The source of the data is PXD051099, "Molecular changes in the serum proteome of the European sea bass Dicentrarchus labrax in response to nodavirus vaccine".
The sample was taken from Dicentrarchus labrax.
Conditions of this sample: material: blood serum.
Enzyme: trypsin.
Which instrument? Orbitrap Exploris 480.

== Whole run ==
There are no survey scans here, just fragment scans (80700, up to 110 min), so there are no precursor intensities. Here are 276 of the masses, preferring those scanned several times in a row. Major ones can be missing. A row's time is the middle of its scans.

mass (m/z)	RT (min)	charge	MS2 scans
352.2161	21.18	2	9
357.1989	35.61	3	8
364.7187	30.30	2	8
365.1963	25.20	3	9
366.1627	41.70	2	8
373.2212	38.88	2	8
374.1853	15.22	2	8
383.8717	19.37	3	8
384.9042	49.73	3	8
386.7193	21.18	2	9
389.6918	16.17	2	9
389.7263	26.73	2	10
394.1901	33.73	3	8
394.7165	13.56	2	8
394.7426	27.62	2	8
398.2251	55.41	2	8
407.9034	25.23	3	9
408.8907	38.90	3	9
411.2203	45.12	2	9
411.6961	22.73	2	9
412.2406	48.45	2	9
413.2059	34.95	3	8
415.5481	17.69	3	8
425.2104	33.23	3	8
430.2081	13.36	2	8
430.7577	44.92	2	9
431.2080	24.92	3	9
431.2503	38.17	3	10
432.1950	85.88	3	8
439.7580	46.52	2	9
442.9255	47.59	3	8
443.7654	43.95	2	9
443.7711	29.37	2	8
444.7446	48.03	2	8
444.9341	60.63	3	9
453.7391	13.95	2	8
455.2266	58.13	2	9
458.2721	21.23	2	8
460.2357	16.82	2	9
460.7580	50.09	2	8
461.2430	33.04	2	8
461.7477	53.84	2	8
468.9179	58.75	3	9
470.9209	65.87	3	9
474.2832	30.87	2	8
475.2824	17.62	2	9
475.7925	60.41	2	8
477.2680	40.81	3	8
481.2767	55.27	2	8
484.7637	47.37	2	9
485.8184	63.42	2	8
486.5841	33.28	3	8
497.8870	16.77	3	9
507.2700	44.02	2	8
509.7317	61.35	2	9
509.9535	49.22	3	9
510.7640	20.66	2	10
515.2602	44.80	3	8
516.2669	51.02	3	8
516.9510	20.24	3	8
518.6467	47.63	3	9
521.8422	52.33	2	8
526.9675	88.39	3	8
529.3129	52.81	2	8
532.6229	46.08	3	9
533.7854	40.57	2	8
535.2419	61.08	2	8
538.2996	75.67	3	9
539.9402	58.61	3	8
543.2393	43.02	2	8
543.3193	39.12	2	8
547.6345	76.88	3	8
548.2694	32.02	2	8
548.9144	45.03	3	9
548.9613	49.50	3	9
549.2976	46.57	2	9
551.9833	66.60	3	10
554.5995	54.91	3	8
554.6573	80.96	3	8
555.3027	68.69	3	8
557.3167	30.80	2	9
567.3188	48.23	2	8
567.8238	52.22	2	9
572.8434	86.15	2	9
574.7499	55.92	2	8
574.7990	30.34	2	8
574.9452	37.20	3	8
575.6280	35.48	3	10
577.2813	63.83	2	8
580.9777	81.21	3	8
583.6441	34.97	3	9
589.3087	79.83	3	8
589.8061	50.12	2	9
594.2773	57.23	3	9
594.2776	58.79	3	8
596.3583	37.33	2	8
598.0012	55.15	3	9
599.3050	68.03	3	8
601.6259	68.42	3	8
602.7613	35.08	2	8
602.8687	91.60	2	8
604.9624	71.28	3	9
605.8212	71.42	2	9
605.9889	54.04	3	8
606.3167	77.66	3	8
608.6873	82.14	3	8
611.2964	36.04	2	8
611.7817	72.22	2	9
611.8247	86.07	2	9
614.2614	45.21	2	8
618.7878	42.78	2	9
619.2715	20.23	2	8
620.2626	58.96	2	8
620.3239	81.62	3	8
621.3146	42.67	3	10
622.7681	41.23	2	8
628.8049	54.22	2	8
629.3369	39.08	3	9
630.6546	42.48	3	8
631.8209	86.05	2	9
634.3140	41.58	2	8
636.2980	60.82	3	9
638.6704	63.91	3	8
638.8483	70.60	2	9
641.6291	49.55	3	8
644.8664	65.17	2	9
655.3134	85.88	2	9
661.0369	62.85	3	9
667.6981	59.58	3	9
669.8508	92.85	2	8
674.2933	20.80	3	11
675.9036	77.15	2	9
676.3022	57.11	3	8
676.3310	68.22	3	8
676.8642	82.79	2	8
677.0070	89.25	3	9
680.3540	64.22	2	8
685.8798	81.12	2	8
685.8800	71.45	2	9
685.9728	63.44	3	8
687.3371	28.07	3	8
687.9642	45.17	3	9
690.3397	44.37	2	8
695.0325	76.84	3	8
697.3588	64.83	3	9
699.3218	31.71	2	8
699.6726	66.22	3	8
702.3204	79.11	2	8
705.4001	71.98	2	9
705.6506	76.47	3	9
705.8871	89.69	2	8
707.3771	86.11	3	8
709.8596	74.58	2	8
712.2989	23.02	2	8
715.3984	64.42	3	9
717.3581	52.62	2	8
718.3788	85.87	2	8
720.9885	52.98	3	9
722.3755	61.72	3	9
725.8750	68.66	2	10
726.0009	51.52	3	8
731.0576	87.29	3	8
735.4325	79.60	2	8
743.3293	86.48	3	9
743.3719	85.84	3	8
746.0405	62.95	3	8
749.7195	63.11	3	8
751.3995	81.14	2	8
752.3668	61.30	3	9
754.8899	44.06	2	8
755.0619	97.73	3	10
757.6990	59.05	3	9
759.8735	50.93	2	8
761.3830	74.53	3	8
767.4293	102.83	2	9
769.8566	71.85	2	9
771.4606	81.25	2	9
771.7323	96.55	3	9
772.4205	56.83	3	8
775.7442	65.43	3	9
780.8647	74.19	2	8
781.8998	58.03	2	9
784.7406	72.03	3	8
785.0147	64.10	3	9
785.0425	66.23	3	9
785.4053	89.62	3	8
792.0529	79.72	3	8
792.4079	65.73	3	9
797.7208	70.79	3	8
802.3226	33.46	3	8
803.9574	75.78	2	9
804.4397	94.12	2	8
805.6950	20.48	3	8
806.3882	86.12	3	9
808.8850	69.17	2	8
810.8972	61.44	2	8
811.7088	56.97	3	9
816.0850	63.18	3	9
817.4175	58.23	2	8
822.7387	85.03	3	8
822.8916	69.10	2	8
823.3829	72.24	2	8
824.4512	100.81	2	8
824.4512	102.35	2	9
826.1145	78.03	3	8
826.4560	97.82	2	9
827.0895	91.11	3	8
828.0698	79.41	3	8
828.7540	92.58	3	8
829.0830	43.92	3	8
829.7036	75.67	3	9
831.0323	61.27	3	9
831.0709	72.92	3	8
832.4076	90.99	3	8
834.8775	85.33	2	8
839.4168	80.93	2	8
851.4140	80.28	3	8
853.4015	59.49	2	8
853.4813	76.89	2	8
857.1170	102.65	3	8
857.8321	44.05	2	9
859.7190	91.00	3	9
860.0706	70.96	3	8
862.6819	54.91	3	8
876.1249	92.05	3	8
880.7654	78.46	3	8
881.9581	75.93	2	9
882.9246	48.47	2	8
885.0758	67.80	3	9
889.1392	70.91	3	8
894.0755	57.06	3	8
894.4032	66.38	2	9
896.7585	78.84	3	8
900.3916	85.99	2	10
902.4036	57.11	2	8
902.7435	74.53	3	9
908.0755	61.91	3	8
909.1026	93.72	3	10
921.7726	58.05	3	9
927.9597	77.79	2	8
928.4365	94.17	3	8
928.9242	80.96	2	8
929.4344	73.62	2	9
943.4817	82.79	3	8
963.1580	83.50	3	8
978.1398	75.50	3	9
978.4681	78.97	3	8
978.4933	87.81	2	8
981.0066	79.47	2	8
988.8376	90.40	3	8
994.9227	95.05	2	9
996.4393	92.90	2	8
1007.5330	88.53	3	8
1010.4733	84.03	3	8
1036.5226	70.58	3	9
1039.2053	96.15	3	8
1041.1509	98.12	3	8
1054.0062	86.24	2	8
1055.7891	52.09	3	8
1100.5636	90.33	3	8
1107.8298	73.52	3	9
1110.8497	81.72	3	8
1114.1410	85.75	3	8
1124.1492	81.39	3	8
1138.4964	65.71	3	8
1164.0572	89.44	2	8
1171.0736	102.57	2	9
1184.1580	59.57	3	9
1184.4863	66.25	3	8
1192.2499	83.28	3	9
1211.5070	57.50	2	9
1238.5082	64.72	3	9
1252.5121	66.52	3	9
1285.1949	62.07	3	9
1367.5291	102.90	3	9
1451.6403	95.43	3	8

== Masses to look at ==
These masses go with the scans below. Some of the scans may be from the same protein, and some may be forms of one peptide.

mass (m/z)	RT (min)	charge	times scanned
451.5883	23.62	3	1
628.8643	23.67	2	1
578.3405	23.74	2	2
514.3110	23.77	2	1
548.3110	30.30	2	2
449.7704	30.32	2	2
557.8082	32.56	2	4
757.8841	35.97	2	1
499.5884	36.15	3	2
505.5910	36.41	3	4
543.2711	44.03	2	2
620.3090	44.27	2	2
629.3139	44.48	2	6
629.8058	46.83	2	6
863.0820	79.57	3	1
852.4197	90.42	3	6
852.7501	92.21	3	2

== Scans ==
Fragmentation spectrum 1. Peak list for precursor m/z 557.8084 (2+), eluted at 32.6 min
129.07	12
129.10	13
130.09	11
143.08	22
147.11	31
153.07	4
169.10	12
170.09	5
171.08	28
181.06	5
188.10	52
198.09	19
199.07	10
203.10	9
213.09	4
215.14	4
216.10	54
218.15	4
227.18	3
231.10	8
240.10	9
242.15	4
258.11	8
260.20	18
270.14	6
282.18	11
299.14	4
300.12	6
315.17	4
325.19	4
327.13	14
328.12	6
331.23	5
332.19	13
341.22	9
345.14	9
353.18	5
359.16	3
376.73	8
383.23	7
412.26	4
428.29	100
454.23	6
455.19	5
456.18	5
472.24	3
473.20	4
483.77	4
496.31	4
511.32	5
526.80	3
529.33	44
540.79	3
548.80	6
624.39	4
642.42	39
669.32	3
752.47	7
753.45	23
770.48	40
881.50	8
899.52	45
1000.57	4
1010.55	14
Explained peaks:
- y1-H2O, 129.10
- y1-NH3, 130.09
- y1, 147.11
- PA internal, 169.10
- a2, 188.10
- b2-H2O, 198.09
- b2-NH3, 199.07
- TQ(deam)-CO internal, 203.10
- TQ(deam)-H2O internal, 213.09
- LT internal, 215.14
- b2, 216.10
- TQ(deam) internal, 231.10
- QL internal, 242.15
- Q(deam)Q internal, 258.11
- y2, 260.20
- TPA internal, 270.14
- PAI internal, 282.18
- b3-H2O, 327.13
- b3-NH3, 328.12
- y3, 331.23
- b3, 345.14
- y7-H2O(2+), 376.73
- LTPA internal, 383.23
- y4, 428.29
- b4-H2O, 455.19
- b4-NH3, 456.18
- TQ(deam)QL internal, 472.24
- b4, 473.20
- y5-H2O, 511.32
- y5, 529.33
- parent-H2O(2+), 548.80
- y6, 642.42
- b6-H2O, 669.32
- y7-H2O, 752.47
- y7-NH3, 753.45
- y7, 770.48
- y8-H2O, 881.50
- y8, 899.52
- y9, 1000.57
Interpretation: NTQ(deam)QLTPAIK
Match confidence: 99%

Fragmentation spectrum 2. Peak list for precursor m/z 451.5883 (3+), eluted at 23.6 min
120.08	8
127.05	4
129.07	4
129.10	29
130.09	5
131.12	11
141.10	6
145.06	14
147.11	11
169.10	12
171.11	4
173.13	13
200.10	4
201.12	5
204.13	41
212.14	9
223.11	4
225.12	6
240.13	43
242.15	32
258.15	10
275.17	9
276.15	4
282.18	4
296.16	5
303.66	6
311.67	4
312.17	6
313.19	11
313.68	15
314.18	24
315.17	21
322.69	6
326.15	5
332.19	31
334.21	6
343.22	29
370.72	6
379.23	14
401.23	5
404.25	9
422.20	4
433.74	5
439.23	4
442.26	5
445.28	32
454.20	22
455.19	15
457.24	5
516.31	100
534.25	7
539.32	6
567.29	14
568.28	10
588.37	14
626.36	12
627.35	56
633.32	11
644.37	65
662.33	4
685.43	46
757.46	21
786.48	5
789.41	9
Explained peaks:
- y1-H2O, 129.10
- y1-NH3, 130.09
- y1, 147.11
- y2-H2O, 258.15
- y2, 276.15
- y6-H2O(2+), 334.21
- y6(2+), 343.22
- y3, 404.25
- b4, 454.20
- b5, 567.29
- y5, 588.37
- y6, 685.43
- y7, 786.48
Interpretation: NT(-h2o)QQLTPAIKEK
Match confidence: 80%

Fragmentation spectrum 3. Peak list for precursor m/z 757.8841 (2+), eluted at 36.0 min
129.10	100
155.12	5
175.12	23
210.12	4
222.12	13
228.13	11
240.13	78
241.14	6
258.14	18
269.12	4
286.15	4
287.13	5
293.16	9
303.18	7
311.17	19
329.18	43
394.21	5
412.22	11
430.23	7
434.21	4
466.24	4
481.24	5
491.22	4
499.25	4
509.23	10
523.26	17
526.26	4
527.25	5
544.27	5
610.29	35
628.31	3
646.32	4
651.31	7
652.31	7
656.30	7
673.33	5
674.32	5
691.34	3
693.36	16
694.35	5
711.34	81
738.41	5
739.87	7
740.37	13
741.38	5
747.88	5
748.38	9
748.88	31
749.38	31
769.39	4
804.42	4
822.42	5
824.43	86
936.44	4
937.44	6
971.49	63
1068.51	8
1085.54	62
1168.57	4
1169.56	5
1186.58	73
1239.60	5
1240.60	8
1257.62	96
Explained peaks:
- y1, 175.12
- b2-H2O, 240.13
- b2, 258.14
- ATN-H2O internal, 269.12
- y2-NH3, 286.15
- ATN internal, 287.13
- y2, 303.18
- b3-H2O, 311.17
- b3, 329.18
- b4-H2O, 412.22
- b4, 430.23
- ATNF internal, 434.21
- y3, 466.24
- y4, 523.26
- b5-H2O, 526.26
- b5-NH3, 527.25
- b5, 544.27
- y5, 610.29
- b6-H2O, 673.33
- b6, 691.34
- y12(2+), 693.36
- y6, 711.34
- parent-H2O(2+), 748.88
- parent-NH3(2+), 749.38
- b7, 804.42
- y7, 824.43
- y8, 971.49
- y9-NH3, 1068.51
- y9, 1085.54
- y10-H2O, 1168.57
- y10-NH3, 1169.56
- y10, 1186.58
- y11-H2O, 1239.60
- y11-NH3, 1240.60
- y11, 1257.62
Interpretation: EKATNFLTSGYQR
Match confidence: 99%

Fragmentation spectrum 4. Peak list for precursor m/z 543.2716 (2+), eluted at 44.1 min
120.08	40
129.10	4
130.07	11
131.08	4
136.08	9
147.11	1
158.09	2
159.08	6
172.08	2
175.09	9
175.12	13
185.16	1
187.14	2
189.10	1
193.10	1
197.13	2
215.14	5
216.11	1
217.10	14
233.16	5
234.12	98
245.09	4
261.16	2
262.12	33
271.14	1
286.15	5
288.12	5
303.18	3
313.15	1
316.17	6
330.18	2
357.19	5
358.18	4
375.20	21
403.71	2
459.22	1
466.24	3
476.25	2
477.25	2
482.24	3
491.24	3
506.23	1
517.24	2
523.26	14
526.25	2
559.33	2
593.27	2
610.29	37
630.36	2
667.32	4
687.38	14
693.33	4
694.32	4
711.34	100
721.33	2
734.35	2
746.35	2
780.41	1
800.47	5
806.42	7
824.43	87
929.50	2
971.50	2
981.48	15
Against scan 3, the neutral mass is about 429.22 Da lighter. Shared peaks include scan 3's y1, y2, y3, y4, y5, y6, y7 and y8. Shifted by that mass: that scan's b6 to 262.12 (b2 here), b7 to 375.20 (b3 here).
Explained peaks:
- immonium F, 120.08
- immonium Y, 136.08
- y1-NH3, 158.09
- y1, 175.12
- LT-CO internal, 187.14
- LT-H2O internal, 197.13
- LT internal, 215.14
- FL-CO internal, 233.16
- a2, 234.12
- b2-NH3, 245.09
- FL internal, 261.16
- b2, 262.12
- y2-NH3, 286.15
- y2, 303.18
- b3-H2O, 357.19
- b3-NH3, 358.18
- b3, 375.20
- y7-H2O(2+), 403.71
- b4-NH3, 459.22
- y3, 466.24
- b4, 476.25
- y8-H2O(2+), 477.25
- y4-NH3, 506.23
- y4, 523.26
- y5-NH3, 593.27
- y5, 610.29
- y6-H2O, 693.33
- y6-NH3, 694.32
- y6, 711.34
- y7-H2O, 806.42
- y7, 824.43
- y8, 971.50
Interpretation: NFLTSGYQR
Match confidence: 99%

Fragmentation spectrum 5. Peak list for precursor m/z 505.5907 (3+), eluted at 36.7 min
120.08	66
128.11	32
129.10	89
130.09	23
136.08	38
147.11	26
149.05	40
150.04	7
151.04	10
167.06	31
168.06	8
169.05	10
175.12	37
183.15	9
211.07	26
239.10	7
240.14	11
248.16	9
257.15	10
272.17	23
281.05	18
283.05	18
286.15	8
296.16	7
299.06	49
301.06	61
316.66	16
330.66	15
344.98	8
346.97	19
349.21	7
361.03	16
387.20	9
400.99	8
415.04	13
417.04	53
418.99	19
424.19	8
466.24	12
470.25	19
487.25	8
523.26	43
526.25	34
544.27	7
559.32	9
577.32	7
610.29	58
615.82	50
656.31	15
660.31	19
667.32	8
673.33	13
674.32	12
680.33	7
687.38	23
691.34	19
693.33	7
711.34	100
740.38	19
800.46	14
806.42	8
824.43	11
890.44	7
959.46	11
Same neutral mass as scan 3, in a different charge state. The peaks in common include that scan's b5, b6, y1, y3, y4, y5, y6 and y7.
Explained peaks:
- immonium F, 120.08
- immonium Y, 136.08
- y1, 175.12
- b2-H2O, 240.14
- y2-NH3, 286.15
- y3, 466.24
- y4, 523.26
- b5, 544.27
- y5, 610.29
- b6-H2O, 673.33
- b6-NH3, 674.32
- b6, 691.34
- y6-H2O, 693.33
- y6, 711.34
- y7-H2O, 806.42
- y7, 824.43
Interpretation: EKATNFLTSGYQR
Match confidence: 99%

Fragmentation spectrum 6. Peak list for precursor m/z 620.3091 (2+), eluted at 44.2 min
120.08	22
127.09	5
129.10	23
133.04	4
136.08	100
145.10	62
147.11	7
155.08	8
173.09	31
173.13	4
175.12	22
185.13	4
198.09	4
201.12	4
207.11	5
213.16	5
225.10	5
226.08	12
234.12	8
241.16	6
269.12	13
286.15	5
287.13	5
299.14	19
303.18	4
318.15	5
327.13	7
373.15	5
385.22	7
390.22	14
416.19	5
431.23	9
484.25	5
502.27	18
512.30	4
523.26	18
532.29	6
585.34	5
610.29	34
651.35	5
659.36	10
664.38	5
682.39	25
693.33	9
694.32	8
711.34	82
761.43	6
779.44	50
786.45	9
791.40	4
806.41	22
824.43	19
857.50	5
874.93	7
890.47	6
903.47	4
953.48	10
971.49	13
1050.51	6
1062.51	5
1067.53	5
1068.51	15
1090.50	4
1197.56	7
Explained peaks: none made
Interpretation: no reliable match

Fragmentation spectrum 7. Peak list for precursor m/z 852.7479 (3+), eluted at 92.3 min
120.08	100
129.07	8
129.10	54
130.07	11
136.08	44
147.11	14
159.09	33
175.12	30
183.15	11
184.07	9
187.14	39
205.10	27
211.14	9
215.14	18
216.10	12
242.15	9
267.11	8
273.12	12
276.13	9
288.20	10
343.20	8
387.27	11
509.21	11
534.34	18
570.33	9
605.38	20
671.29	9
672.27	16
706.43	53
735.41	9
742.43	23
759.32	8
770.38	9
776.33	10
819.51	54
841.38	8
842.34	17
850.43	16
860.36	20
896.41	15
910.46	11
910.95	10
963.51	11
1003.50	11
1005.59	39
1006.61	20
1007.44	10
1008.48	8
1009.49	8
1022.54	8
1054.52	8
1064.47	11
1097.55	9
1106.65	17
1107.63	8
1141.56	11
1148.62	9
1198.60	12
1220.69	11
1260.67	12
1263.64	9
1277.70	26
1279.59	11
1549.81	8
Explained peaks:
- immonium F, 120.08
- GA internal, 129.07
- immonium Y, 136.08
- immonium W, 159.09
- y1, 175.12
- LT-CO internal, 187.14
- FG internal, 205.10
- LT internal, 215.14
- NT internal, 216.10
- b2, 267.11
- GNT internal, 273.12
- y2, 288.20
- y3, 387.27
- b5, 509.21
- y4, 534.34
- y5, 605.38
- b6, 672.27
- y6, 706.43
- b7, 759.32
- b16(2+), 776.33
- y7, 819.51
- b8-H2O, 842.34
- b8, 860.36
- y8, 1005.59
- b9, 1007.44
- y9, 1106.65
- y10, 1220.69
- y11-NH3, 1260.67
- y11, 1277.70
- y15, 1549.81
Interpretation: HQ(deam)NGAYSTFGSGAGNTWLTAFVLR
Match confidence: 55%
Also possible: HQN(deam)GAYSTFGSGAGNTWLTAFVLR (40%)

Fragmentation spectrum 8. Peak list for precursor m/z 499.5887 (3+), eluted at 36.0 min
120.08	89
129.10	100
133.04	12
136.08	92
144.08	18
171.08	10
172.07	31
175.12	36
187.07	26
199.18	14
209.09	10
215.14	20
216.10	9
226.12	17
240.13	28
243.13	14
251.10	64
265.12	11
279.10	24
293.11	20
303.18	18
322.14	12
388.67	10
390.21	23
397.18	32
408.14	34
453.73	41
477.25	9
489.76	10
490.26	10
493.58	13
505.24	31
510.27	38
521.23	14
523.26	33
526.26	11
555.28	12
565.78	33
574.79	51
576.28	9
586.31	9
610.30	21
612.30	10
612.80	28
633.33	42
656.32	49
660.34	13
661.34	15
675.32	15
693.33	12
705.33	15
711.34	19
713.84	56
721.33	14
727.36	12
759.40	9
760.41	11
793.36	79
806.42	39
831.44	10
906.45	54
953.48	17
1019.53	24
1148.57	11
Compared with scan 5, this peptide measures about 18.01 Da lighter. Recurring here: that scan's y1, y4 and y5. Moved by the same mass: that scan's y6 to 693.33, y7 to 806.42.
Explained peaks:
- immonium F, 120.08
- immonium Y, 136.08
- y1, 175.12
- b2-H2O, 240.13
- y2, 303.18
- y8(2+), 477.25
- parent-H2O(3+), 493.58
- y4, 523.26
- b5-H2O, 526.26
- y10-NH3(2+), 576.28
- y5, 610.30
- y6-H2O, 675.32
- y6, 693.33
- y7, 806.42
- y8, 953.48
Interpretation: EKATNFLT(-h2o)SGYQR
Match confidence: 80%

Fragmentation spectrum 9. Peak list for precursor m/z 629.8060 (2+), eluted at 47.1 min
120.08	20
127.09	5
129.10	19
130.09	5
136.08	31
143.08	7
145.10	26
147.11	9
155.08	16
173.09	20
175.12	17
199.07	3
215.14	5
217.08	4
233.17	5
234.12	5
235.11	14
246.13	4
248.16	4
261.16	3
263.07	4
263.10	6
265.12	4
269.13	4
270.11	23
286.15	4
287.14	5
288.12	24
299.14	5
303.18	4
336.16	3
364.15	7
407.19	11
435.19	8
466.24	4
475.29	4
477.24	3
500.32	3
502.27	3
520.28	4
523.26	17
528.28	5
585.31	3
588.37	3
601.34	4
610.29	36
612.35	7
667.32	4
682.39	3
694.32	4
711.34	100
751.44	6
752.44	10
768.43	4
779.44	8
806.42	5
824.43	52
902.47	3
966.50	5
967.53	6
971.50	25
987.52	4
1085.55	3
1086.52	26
Against scan 4, the neutral mass is about 173.07 Da heavier. Recurring here: that scan's y1, y2, y3, y4, y5, y6, y7 and y8. Shifted by that mass: that scan's b2 to 435.19 (b4 here).
Explained peaks:
- immonium F, 120.08
- immonium Y, 136.08
- a2, 145.10
- b2-H2O, 155.08
- b2, 173.09
- y1, 175.12
- TN(deam)-H2O internal, 199.07
- LT internal, 215.14
- TN(deam) internal, 217.08
- FL-CO internal, 233.17
- N(deam)F-CO internal, 235.11
- FL internal, 261.16
- N(deam)F internal, 263.10
- b3-H2O, 270.11
- y2-NH3, 286.15
- b3, 288.12
- y2, 303.18
- TN(deam)F internal, 364.15
- a4, 407.19
- b4, 435.19
- y3, 466.24
- y4, 523.26
- y5, 610.29
- y6-NH3, 694.32
- y6, 711.34
- y7-H2O, 806.42
- y7, 824.43
- y8, 971.50
- y9, 1086.52
Interpretation: ATN(deam)FLTSGYQR
Match confidence: 99%

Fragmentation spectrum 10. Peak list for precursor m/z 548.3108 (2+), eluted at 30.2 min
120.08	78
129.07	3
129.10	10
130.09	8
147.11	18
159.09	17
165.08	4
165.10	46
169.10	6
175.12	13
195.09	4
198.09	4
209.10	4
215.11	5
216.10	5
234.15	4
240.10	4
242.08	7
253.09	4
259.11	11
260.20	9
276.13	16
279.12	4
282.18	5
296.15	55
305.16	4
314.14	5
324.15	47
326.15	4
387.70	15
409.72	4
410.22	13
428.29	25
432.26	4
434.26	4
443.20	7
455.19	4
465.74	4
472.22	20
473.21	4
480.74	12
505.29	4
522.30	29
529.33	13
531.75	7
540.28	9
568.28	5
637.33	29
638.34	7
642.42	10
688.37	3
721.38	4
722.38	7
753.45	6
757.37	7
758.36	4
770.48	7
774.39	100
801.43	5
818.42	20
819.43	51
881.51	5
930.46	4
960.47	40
Explained peaks:
- y1-H2O, 129.10
- y1-NH3, 130.09
- y1, 147.11
- b2, 198.09
- y2, 260.20
- b3, 326.15
- y4, 428.29
- y5, 529.33
- y6, 642.42
- y7-NH3, 753.45
- y7, 770.48
- b8-H2O, 818.42
- y8-NH3, 881.51
Interpretation: NT(-h2o)QQLTPAIK
Match confidence: 40%

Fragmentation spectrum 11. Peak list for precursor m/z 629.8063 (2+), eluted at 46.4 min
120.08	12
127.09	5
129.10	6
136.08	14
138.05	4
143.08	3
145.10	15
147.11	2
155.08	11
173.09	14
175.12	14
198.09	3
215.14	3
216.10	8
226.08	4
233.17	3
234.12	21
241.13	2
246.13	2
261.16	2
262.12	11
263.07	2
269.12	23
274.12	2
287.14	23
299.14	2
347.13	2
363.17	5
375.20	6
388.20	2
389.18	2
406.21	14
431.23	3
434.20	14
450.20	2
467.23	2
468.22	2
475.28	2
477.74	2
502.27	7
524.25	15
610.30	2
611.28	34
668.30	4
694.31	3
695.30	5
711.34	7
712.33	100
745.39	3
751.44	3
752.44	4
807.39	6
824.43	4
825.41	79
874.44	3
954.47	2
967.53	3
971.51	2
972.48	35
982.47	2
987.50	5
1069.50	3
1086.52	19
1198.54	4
Same precursor as scan 9. A modification may sit on another residue here, which would move the fragments between the two sites. The peaks in common include that scan's b2, y1 and y9.
Explained peaks:
- immonium F, 120.08
- immonium Y, 136.08
- a2, 145.10
- b2-H2O, 155.08
- b2, 173.09
- y1, 175.12
- TN-H2O internal, 198.09
- LT internal, 215.14
- TN internal, 216.10
- FL-CO internal, 233.17
- NF-CO internal, 234.12
- FL internal, 261.16
- NF internal, 262.12
- b3-H2O, 269.12
- b3, 287.14
- TNF internal, 363.17
- NFL internal, 375.20
- a4, 406.21
- b4, 434.20
- y3-NH3, 450.20
- y3, 467.23
- y8-H2O(2+), 477.74
- y4, 524.25
- y5, 611.28
- y6-H2O, 694.31
- y6-NH3, 695.30
- y6, 712.33
- y7, 825.41
- y8-H2O, 954.47
- y8, 972.48
- y9-NH3, 1069.50
- y9, 1086.52
Interpretation: ATNFLTSGYQ(deam)R
Match confidence: 98%

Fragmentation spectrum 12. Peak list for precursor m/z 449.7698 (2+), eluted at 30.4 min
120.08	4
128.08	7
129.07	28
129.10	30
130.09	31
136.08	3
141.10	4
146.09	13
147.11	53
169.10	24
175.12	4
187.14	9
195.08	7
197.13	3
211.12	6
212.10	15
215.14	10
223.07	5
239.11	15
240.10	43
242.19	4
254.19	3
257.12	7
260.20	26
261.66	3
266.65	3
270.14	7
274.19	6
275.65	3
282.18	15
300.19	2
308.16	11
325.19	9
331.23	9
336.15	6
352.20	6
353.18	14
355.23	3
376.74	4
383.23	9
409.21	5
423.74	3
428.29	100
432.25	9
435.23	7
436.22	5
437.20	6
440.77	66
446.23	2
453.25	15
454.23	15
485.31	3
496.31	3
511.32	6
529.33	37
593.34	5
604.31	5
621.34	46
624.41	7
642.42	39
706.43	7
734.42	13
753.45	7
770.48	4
Compared with scan 1, this peptide measures about 216.08 Da lighter. Shared peaks include that scan's y1, y2, y3, y4, y5, y6 and y7. Moved by the same mass: scan 1's b4 to 257.12 (b2 here).
Explained peaks:
- y1-H2O, 129.10
- y1-NH3, 130.09
- PA-CO internal, 141.10
- y1, 147.11
- PA internal, 169.10
- LT-CO internal, 187.14
- LT-H2O internal, 197.13
- LT internal, 215.14
- b2-H2O, 239.11
- b2-NH3, 240.10
- y2-H2O, 242.19
- b2, 257.12
- y2, 260.20
- TPA internal, 270.14
- PAI internal, 282.18
- y3, 331.23
- b3-H2O, 352.20
- b3-NH3, 353.18
- y7-H2O(2+), 376.74
- LTPA internal, 383.23
- y4, 428.29
- parent-H2O(2+), 440.77
- b4-H2O, 453.25
- b4-NH3, 454.23
- y5-H2O, 511.32
- y5, 529.33
- b6-H2O, 621.34
- y6-H2O, 624.41
- y6, 642.42
- b7-H2O, 734.42
- y7-NH3, 753.45
- y7, 770.48
Interpretation: QQLTPAIK
Match confidence: 99%

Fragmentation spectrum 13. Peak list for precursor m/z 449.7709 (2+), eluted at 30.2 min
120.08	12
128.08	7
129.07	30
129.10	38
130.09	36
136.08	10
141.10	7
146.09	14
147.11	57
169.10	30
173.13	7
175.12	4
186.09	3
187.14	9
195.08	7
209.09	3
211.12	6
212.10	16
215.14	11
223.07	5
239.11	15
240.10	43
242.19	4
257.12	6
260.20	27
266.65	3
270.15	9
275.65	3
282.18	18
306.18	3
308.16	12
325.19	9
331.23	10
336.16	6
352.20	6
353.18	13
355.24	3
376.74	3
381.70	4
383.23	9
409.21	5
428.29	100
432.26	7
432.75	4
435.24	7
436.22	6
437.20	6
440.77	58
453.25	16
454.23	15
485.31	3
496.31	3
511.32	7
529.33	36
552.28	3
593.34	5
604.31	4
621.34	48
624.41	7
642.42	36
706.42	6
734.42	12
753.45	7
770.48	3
The same precursor as scan 12 and at about the same time. Recurring here: that scan's b2, y1, y2, y3, y4, y5, y6 and y7.
Explained peaks:
- y1-H2O, 129.10
- y1-NH3, 130.09
- PA-CO internal, 141.10
- y1, 147.11
- PA internal, 169.10
- LT-CO internal, 187.14
- LT internal, 215.14
- b2-H2O, 239.11
- b2-NH3, 240.10
- y2-H2O, 242.19
- b2, 257.12
- y2, 260.20
- TPA internal, 270.15
- PAI internal, 282.18
- y3, 331.23
- b3-H2O, 352.20
- b3-NH3, 353.18
- y7-H2O(2+), 376.74
- LTPA internal, 383.23
- y4, 428.29
- parent-H2O(2+), 440.77
- b4-H2O, 453.25
- b4-NH3, 454.23
- y5-H2O, 511.32
- y5, 529.33
- b6-H2O, 621.34
- y6-H2O, 624.41
- y6, 642.42
- b7-H2O, 734.42
- y7-NH3, 753.45
- y7, 770.48
Interpretation: QQLTPAIK
Match confidence: 99%

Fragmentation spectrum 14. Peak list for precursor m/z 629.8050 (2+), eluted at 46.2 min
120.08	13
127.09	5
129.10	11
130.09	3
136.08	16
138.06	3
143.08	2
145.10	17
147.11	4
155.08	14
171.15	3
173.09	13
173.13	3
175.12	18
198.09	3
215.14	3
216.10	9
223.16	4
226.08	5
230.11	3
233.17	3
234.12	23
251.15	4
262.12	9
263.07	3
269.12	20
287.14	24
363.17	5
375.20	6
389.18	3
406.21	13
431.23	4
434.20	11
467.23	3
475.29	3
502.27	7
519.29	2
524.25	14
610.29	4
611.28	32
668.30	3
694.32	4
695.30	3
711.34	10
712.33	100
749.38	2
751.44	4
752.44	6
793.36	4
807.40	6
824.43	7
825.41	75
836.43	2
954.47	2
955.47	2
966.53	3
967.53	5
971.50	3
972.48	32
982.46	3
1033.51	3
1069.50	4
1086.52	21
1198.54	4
The same precursor as scan 9. A modification may sit on another residue here, which would move the fragments between the two sites. The peaks in common include scan 9's b2, y1 and y9.
Explained peaks:
- immonium F, 120.08
- immonium Y, 136.08
- a2, 145.10
- b2-H2O, 155.08
- b2, 173.09
- y1, 175.12
- TN-H2O internal, 198.09
- LT internal, 215.14
- TN internal, 216.10
- NF-CO internal, 234.12
- NF internal, 262.12
- b3-H2O, 269.12
- b3, 287.14
- TNF internal, 363.17
- NFL internal, 375.20
- a4, 406.21
- b4, 434.20
- y3, 467.23
- y4, 524.25
- y5, 611.28
- y6-H2O, 694.32
- y6-NH3, 695.30
- y6, 712.33
- y7-H2O, 807.40
- y7, 825.41
- y8-H2O, 954.47
- y8-H2O iso1, 955.47
- y8, 972.48
- y9-NH3, 1069.50
- y9, 1086.52
Interpretation: ATNFLTSGYQ(deam)R
Match confidence: 98%

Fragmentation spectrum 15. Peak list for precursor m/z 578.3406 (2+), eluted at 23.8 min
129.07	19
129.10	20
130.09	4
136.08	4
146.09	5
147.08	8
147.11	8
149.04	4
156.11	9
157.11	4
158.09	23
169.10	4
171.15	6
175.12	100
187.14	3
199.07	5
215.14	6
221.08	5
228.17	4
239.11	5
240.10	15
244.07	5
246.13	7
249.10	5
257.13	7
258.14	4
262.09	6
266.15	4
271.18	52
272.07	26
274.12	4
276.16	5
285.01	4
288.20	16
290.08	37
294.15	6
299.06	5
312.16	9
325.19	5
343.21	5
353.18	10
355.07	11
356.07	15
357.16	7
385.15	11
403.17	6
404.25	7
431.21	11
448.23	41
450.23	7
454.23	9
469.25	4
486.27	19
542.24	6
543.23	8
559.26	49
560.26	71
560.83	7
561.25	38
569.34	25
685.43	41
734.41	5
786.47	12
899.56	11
Compared with scan 13, the neutral mass is about 257.14 Da heavier. Recurring here: scan 13's b2 and y1. Moved by the same mass: scan 13's y4 to 685.43 (y6 here), y5 to 786.47 (y7 here), y6 to 899.56 (y8 here).
Explained peaks:
- y1-H2O, 129.10
- y1-NH3, 130.09
- y1, 147.11
- b2-H2O, 239.11
- b2-NH3, 240.10
- b2, 257.13
- y2-H2O, 258.14
- y2, 276.16
- y6(2+), 343.21
- b3-NH3, 353.18
- y3, 404.25
- b4-NH3, 454.23
- parent-H2O(2+), 569.34
- y6, 685.43
- b7-H2O, 734.41
- y7, 786.47
- y8, 899.56
Interpretation: QQLTPAIKEK
Match confidence: 99%

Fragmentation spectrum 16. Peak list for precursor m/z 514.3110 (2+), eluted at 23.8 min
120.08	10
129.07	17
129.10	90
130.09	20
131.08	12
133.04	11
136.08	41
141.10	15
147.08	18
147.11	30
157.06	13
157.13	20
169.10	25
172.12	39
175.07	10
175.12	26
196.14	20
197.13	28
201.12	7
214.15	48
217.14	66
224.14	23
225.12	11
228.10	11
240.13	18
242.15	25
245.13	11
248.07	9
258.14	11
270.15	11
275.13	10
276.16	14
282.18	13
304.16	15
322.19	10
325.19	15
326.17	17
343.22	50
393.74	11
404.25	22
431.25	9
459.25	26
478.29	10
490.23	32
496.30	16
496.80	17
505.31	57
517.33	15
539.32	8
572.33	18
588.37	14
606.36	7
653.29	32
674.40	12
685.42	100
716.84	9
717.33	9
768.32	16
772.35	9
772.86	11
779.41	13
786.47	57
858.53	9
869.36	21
Against scan 15, the neutral mass is about 128.06 Da lighter. Shared peaks include that scan's y1, y2, y3, y6, y6(2+) and y7.
Explained peaks:
- y1-H2O, 129.10
- y1-NH3, 130.09
- y1, 147.11
- a2, 214.15
- b2-H2O, 224.14
- b2-NH3, 225.12
- b2, 242.15
- y2-H2O, 258.14
- TPA internal, 270.15
- y2, 276.16
- PAI internal, 282.18
- b3-H2O, 325.19
- b3-NH3, 326.17
- y6(2+), 343.22
- y7(2+), 393.74
- y3, 404.25
- parent-H2O(2+), 505.31
- y4, 517.33
- PAIKE internal, 539.32
- y5, 588.37
- b6-H2O, 606.36
- y6, 685.42
- y7, 786.47
Interpretation: QLTPAIKEK
Match confidence: 99%

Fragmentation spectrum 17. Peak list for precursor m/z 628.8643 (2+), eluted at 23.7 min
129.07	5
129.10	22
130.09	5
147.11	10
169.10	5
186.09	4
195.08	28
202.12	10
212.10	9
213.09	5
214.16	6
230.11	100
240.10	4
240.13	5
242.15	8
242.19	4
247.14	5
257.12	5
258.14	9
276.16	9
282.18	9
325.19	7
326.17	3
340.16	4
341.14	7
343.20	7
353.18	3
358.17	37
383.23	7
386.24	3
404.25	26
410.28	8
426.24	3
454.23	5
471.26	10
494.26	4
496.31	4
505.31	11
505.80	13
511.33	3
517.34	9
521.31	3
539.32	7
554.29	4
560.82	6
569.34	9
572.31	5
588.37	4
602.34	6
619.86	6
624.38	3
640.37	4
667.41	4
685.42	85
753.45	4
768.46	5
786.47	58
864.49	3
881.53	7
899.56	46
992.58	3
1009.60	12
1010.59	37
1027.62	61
Relative to scan 15, this peptide measures about 101.05 Da heavier. Recurring here: that scan's y1, y2, y3, y6, y7 and y8. Shifted by that mass: scan 15's b2 to 358.17 (b3 here).
Explained peaks:
- y1-H2O, 129.10
- y1-NH3, 130.09
- y1, 147.11
- PA internal, 169.10
- a2, 202.12
- b2-H2O, 212.10
- b2-NH3, 213.09
- QL-CO internal, 214.16
- b2, 230.11
- QL internal, 242.15
- IK internal, 242.19
- QQ internal, 257.12
- y2-H2O, 258.14
- y2, 276.16
- PAI internal, 282.18
- QLT-H2O internal, 325.19
- b3-H2O, 340.16
- b3-NH3, 341.14
- QLT internal, 343.20
- b3, 358.17
- LTPA internal, 383.23
- y3-H2O, 386.24
- y3, 404.25
- PAIK internal, 410.28
- b4-NH3, 454.23
- b4, 471.26
- y9-H2O(2+), 505.31
- y9-NH3(2+), 505.80
- y4, 517.34
- PAIKE internal, 539.32
- b5-H2O, 554.29
- y10-H2O(2+), 569.34
- b5, 572.31
- y5, 588.37
- parent-H2O(2+), 619.86
- y6-H2O, 667.41
- y6, 685.42
- y7-H2O, 768.46
- y7, 786.47
- y8, 899.56
- y9-H2O, 1009.60
- y9-NH3, 1010.59
- y9, 1027.62
Interpretation: TQQLTPAIKEK
Match confidence: 99%

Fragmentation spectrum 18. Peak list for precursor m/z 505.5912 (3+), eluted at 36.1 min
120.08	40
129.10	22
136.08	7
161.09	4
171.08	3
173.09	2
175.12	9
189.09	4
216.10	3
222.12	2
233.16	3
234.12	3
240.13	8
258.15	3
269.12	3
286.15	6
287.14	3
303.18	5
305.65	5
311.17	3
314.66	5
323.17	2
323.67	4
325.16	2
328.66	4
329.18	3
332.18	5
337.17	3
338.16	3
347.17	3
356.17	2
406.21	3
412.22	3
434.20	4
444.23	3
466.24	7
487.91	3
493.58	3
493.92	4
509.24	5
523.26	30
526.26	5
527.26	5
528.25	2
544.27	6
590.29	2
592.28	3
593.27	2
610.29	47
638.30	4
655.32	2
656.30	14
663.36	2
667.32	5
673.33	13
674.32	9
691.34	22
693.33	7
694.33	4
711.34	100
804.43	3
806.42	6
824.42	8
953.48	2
The same precursor as scan 5. Shared peaks include that scan's b5, b6, y1, y3, y4, y5, y6 and y7.
Explained peaks:
- immonium F, 120.08
- immonium Y, 136.08
- TS-CO internal, 161.09
- TS-H2O internal, 171.08
- AT internal, 173.09
- y1, 175.12
- TS internal, 189.09
- TN internal, 216.10
- b2-H2O, 240.13
- b2, 258.15
- ATN-H2O internal, 269.12
- y2-NH3, 286.15
- ATN internal, 287.14
- y2, 303.18
- y5(2+), 305.65
- b3-H2O, 311.17
- b3, 329.18
- b6-H2O(2+), 337.17
- y6-H2O(2+), 347.17
- y6(2+), 356.17
- b4-H2O, 412.22
- ATNF internal, 434.20
- b8-H2O(2+), 444.23
- y3, 466.24
- y4, 523.26
- b5-H2O, 526.26
- b5, 544.27
- y5-H2O, 592.28
- y5-NH3, 593.27
- y5, 610.29
- b6-H2O, 673.33
- b6-NH3, 674.32
- b6, 691.34
- y6-H2O, 693.33
- y6, 711.34
- b7, 804.43
- y7-H2O, 806.42
- y7, 824.42
- y8-H2O, 953.48
Interpretation: EKATNFLTSGYQR
Match confidence: 99%

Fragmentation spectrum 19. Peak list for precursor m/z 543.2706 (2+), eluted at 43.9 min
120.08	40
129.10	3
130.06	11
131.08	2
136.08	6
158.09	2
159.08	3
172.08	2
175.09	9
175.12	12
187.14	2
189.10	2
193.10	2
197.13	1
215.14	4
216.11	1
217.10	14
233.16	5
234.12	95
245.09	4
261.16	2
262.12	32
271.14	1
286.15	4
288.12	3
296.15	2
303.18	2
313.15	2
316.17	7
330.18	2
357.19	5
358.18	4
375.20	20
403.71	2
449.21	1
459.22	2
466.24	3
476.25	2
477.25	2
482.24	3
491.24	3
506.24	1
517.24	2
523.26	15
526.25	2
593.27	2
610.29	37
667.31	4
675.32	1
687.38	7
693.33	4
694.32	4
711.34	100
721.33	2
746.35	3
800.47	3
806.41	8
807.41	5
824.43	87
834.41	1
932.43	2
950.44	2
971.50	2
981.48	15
Same precursor as scan 4 and at about the same time. The peaks in common include scan 4's y1, y2, y3, y4, y5, y6, y7 and y8.
Explained peaks:
- immonium F, 120.08
- immonium Y, 136.08
- y1-NH3, 158.09
- y1, 175.12
- LT-CO internal, 187.14
- LT-H2O internal, 197.13
- LT internal, 215.14
- FL-CO internal, 233.16
- a2, 234.12
- b2-NH3, 245.09
- FL internal, 261.16
- b2, 262.12
- y2-NH3, 286.15
- y2, 303.18
- b3-H2O, 357.19
- b3-NH3, 358.18
- b3, 375.20
- y7-H2O(2+), 403.71
- y3-NH3, 449.21
- b4-NH3, 459.22
- y3, 466.24
- b4, 476.25
- y8-H2O(2+), 477.25
- y4-NH3, 506.24
- y4, 523.26
- y5-NH3, 593.27
- y5, 610.29
- y6-H2O, 693.33
- y6-NH3, 694.32
- y6, 711.34
- y7-H2O, 806.41
- y7, 824.43
- y8, 971.50
Interpretation: NFLTSGYQR
Match confidence: 99%

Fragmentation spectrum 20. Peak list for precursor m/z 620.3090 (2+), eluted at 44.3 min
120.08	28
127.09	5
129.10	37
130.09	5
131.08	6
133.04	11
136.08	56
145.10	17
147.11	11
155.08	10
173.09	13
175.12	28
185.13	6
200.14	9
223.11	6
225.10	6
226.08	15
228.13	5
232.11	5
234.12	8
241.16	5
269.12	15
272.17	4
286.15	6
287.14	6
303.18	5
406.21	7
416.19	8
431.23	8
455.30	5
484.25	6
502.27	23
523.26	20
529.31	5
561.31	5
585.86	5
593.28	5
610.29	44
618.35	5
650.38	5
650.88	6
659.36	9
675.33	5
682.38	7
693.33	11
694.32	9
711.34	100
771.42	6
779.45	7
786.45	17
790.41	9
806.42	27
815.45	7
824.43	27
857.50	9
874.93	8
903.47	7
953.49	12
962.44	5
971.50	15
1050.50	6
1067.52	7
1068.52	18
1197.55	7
Explained peaks: none made
Interpretation: unidentified

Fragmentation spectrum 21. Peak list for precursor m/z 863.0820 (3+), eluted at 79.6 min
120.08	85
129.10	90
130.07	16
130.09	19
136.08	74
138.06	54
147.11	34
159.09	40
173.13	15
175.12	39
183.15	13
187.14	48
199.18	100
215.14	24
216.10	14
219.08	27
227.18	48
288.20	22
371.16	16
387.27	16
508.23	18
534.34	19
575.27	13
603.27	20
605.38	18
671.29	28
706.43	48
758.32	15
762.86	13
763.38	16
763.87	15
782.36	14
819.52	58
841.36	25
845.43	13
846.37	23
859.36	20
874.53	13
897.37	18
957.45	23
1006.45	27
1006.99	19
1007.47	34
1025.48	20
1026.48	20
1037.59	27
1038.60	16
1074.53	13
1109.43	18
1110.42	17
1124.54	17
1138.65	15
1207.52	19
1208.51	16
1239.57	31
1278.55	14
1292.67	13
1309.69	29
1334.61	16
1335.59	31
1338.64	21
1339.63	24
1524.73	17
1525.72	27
Explained peaks:
- immonium F, 120.08
- immonium Y, 136.08
- immonium W, 159.09
- y1, 175.12
- LT-CO internal, 187.14
- LT internal, 215.14
- NT internal, 216.10
- y2, 288.20
- y3, 387.27
- b5, 508.23
- y4, 534.34
- y5, 605.38
- b6, 671.29
- y6, 706.43
- b7, 758.32
- y7, 819.52
- b8-H2O, 841.36
- b8, 859.36
- b9, 1006.45
- y8, 1037.59
- y9, 1138.65
- b12, 1207.52
- b13, 1278.55
- y11-NH3, 1292.67
- y11, 1309.69
- b14, 1335.59
Interpretation: HQNGAYSTFGSGAGNTW(diox)LTAFVLR
Match confidence: 90%

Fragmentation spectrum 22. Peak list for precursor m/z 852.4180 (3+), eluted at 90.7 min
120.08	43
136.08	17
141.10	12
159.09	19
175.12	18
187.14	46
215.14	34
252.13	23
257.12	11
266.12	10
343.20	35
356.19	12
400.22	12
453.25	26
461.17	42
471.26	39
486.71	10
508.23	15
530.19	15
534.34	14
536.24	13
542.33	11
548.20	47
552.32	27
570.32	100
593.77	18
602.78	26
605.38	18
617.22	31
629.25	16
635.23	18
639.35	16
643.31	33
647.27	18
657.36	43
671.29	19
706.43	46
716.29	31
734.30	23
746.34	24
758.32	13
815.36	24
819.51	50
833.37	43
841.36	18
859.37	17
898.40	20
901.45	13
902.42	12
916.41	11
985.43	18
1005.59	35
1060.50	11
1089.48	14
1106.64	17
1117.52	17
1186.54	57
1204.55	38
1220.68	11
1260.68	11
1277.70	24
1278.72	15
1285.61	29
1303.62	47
Relative to scan 21, this peptide measures about 31.99 Da lighter. Recurring here: scan 21's b6, b7, b8, y1, y4, y5, y6 and y7. Shifted by that mass: scan 21's y8 to 1005.59, y9 to 1106.64, y11 to 1277.70.
Explained peaks:
- immonium F, 120.08
- immonium Y, 136.08
- immonium W, 159.09
- y1, 175.12
- b2, 266.12
- b5, 508.23
- y4, 534.34
- y5, 605.38
- y11(2+), 639.35
- b6, 671.29
- y6, 706.43
- b7, 758.32
- y7, 819.51
- b8-H2O, 841.36
- b8, 859.37
- b18-H2O(2+), 916.41
- y8, 1005.59
- y9, 1106.64
- y10, 1220.68
- y11-NH3, 1260.68
- y11, 1277.70
Interpretation: HQNGAYSTFGSGAGNTWLTAFVLR
Match confidence: 99%

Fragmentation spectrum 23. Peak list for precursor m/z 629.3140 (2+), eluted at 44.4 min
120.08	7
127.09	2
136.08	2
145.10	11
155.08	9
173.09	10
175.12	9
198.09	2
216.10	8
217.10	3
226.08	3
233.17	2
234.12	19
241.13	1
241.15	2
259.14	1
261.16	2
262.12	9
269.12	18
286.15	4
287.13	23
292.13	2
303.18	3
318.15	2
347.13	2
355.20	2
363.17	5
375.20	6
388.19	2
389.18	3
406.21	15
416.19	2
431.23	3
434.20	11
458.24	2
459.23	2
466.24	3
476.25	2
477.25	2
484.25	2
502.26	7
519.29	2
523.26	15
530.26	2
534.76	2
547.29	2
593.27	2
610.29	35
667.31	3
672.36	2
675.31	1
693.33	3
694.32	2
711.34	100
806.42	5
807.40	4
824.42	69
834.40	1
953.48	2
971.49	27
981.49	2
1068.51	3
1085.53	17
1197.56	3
Against scan 14, the neutral mass is about 0.98 Da lighter. Shared peaks include scan 14's b2, b3, b4 and y1. Shifted by that mass: scan 14's y3 to 466.24, y4 to 523.26, y5 to 610.29, y6 to 711.34, y7 to 824.42.
Explained peaks:
- immonium F, 120.08
- immonium Y, 136.08
- a2, 145.10
- b2-H2O, 155.08
- b2, 173.09
- y1, 175.12
- TN-H2O internal, 198.09
- TN internal, 216.10
- FL-CO internal, 233.17
- NF-CO internal, 234.12
- a3, 259.14
- FL internal, 261.16
- NF internal, 262.12
- b3-H2O, 269.12
- y2-NH3, 286.15
- b3, 287.13
- YQ internal, 292.13
- y2, 303.18
- TNF internal, 363.17
- NFL internal, 375.20
- a4, 406.21
- b4-H2O, 416.19
- b4, 434.20
- y3, 466.24
- TNFL internal, 476.25
- y8-H2O(2+), 477.25
- a5, 519.29
- y4, 523.26
- b5-NH3, 530.26
- y9-NH3(2+), 534.76
- b5, 547.29
- y5-NH3, 593.27
- y5, 610.29
- y6-H2O, 693.33
- y6, 711.34
- y7-H2O, 806.42
- y7-NH3, 807.40
- y7, 824.42
- y8-H2O, 953.48
- y8, 971.49
- y9-NH3, 1068.51
- y9, 1085.53
Interpretation: ATNFLTSGYQR
Match confidence: 99%

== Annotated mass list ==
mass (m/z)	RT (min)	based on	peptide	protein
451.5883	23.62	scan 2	NT(-h2o)QQLTPAIKEK (uncertain)	Alpha-2-macroglobulin (A0A8P4G730), if the peptide is right
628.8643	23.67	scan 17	TQQLTPAIKEK	Alpha-2-macroglobulin (A0A8P4G730)
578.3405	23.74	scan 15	QQLTPAIKEK	Alpha-2-macroglobulin (A0A8P4G730)
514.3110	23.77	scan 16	QLTPAIKEK	Alpha-2-macroglobulin (A0A8P4G730)
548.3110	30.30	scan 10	NT(-h2o)QQLTPAIK (only a guess)	Alpha-2-macroglobulin (A0A8P4G730), if the peptide is right
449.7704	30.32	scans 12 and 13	QQLTPAIK	Alpha-2-macroglobulin (A0A8P4G730)
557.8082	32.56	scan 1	NTQ(deam)QLTPAIK	Alpha-2-macroglobulin (A0A8P4G730)
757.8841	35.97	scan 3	EKATNFLTSGYQR	Alpha-2-macroglobulin (A0A8P4G730)
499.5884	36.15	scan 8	EKATNFLT(-h2o)SGYQR (uncertain)	Alpha-2-macroglobulin (A0A8P4G730), if the peptide is right
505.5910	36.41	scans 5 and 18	EKATNFLTSGYQR	Alpha-2-macroglobulin (A0A8P4G730)
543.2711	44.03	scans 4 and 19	NFLTSGYQR	Alpha-2-macroglobulin (A0A8P4G730)
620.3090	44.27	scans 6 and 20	unknown	-
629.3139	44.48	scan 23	ATNFLTSGYQR	Alpha-2-macroglobulin (A0A8P4G730)
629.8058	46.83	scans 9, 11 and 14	ATN(deam)FLTSGYQR	Alpha-2-macroglobulin (A0A8P4G730)
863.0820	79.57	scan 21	HQNGAYSTFGSGAGNTW(diox)LTAFVLR	Alpha-2-macroglobulin (A0A8P4G730)
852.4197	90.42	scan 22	HQNGAYSTFGSGAGNTWLTAFVLR	Alpha-2-macroglobulin (A0A8P4G730)
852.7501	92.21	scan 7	HQ(deam)NGAYSTFGSGAGNTWLTAFVLR (site uncertain)	Alpha-2-macroglobulin (A0A8P4G730)

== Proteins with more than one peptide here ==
- Scans 1, 3, 4, 5, 7, 9, 11, 12, 13, 14, 15, 16, 17, 18, 19, 21, 22 and 23: 9 peptides of Alpha-2-macroglobulin (LOC127362165, A0A8P4G730). These scans cover residues 1006-1028 and 1034-1057 of its 1460 residues. Scans 2, 8 and 10 may belong here too.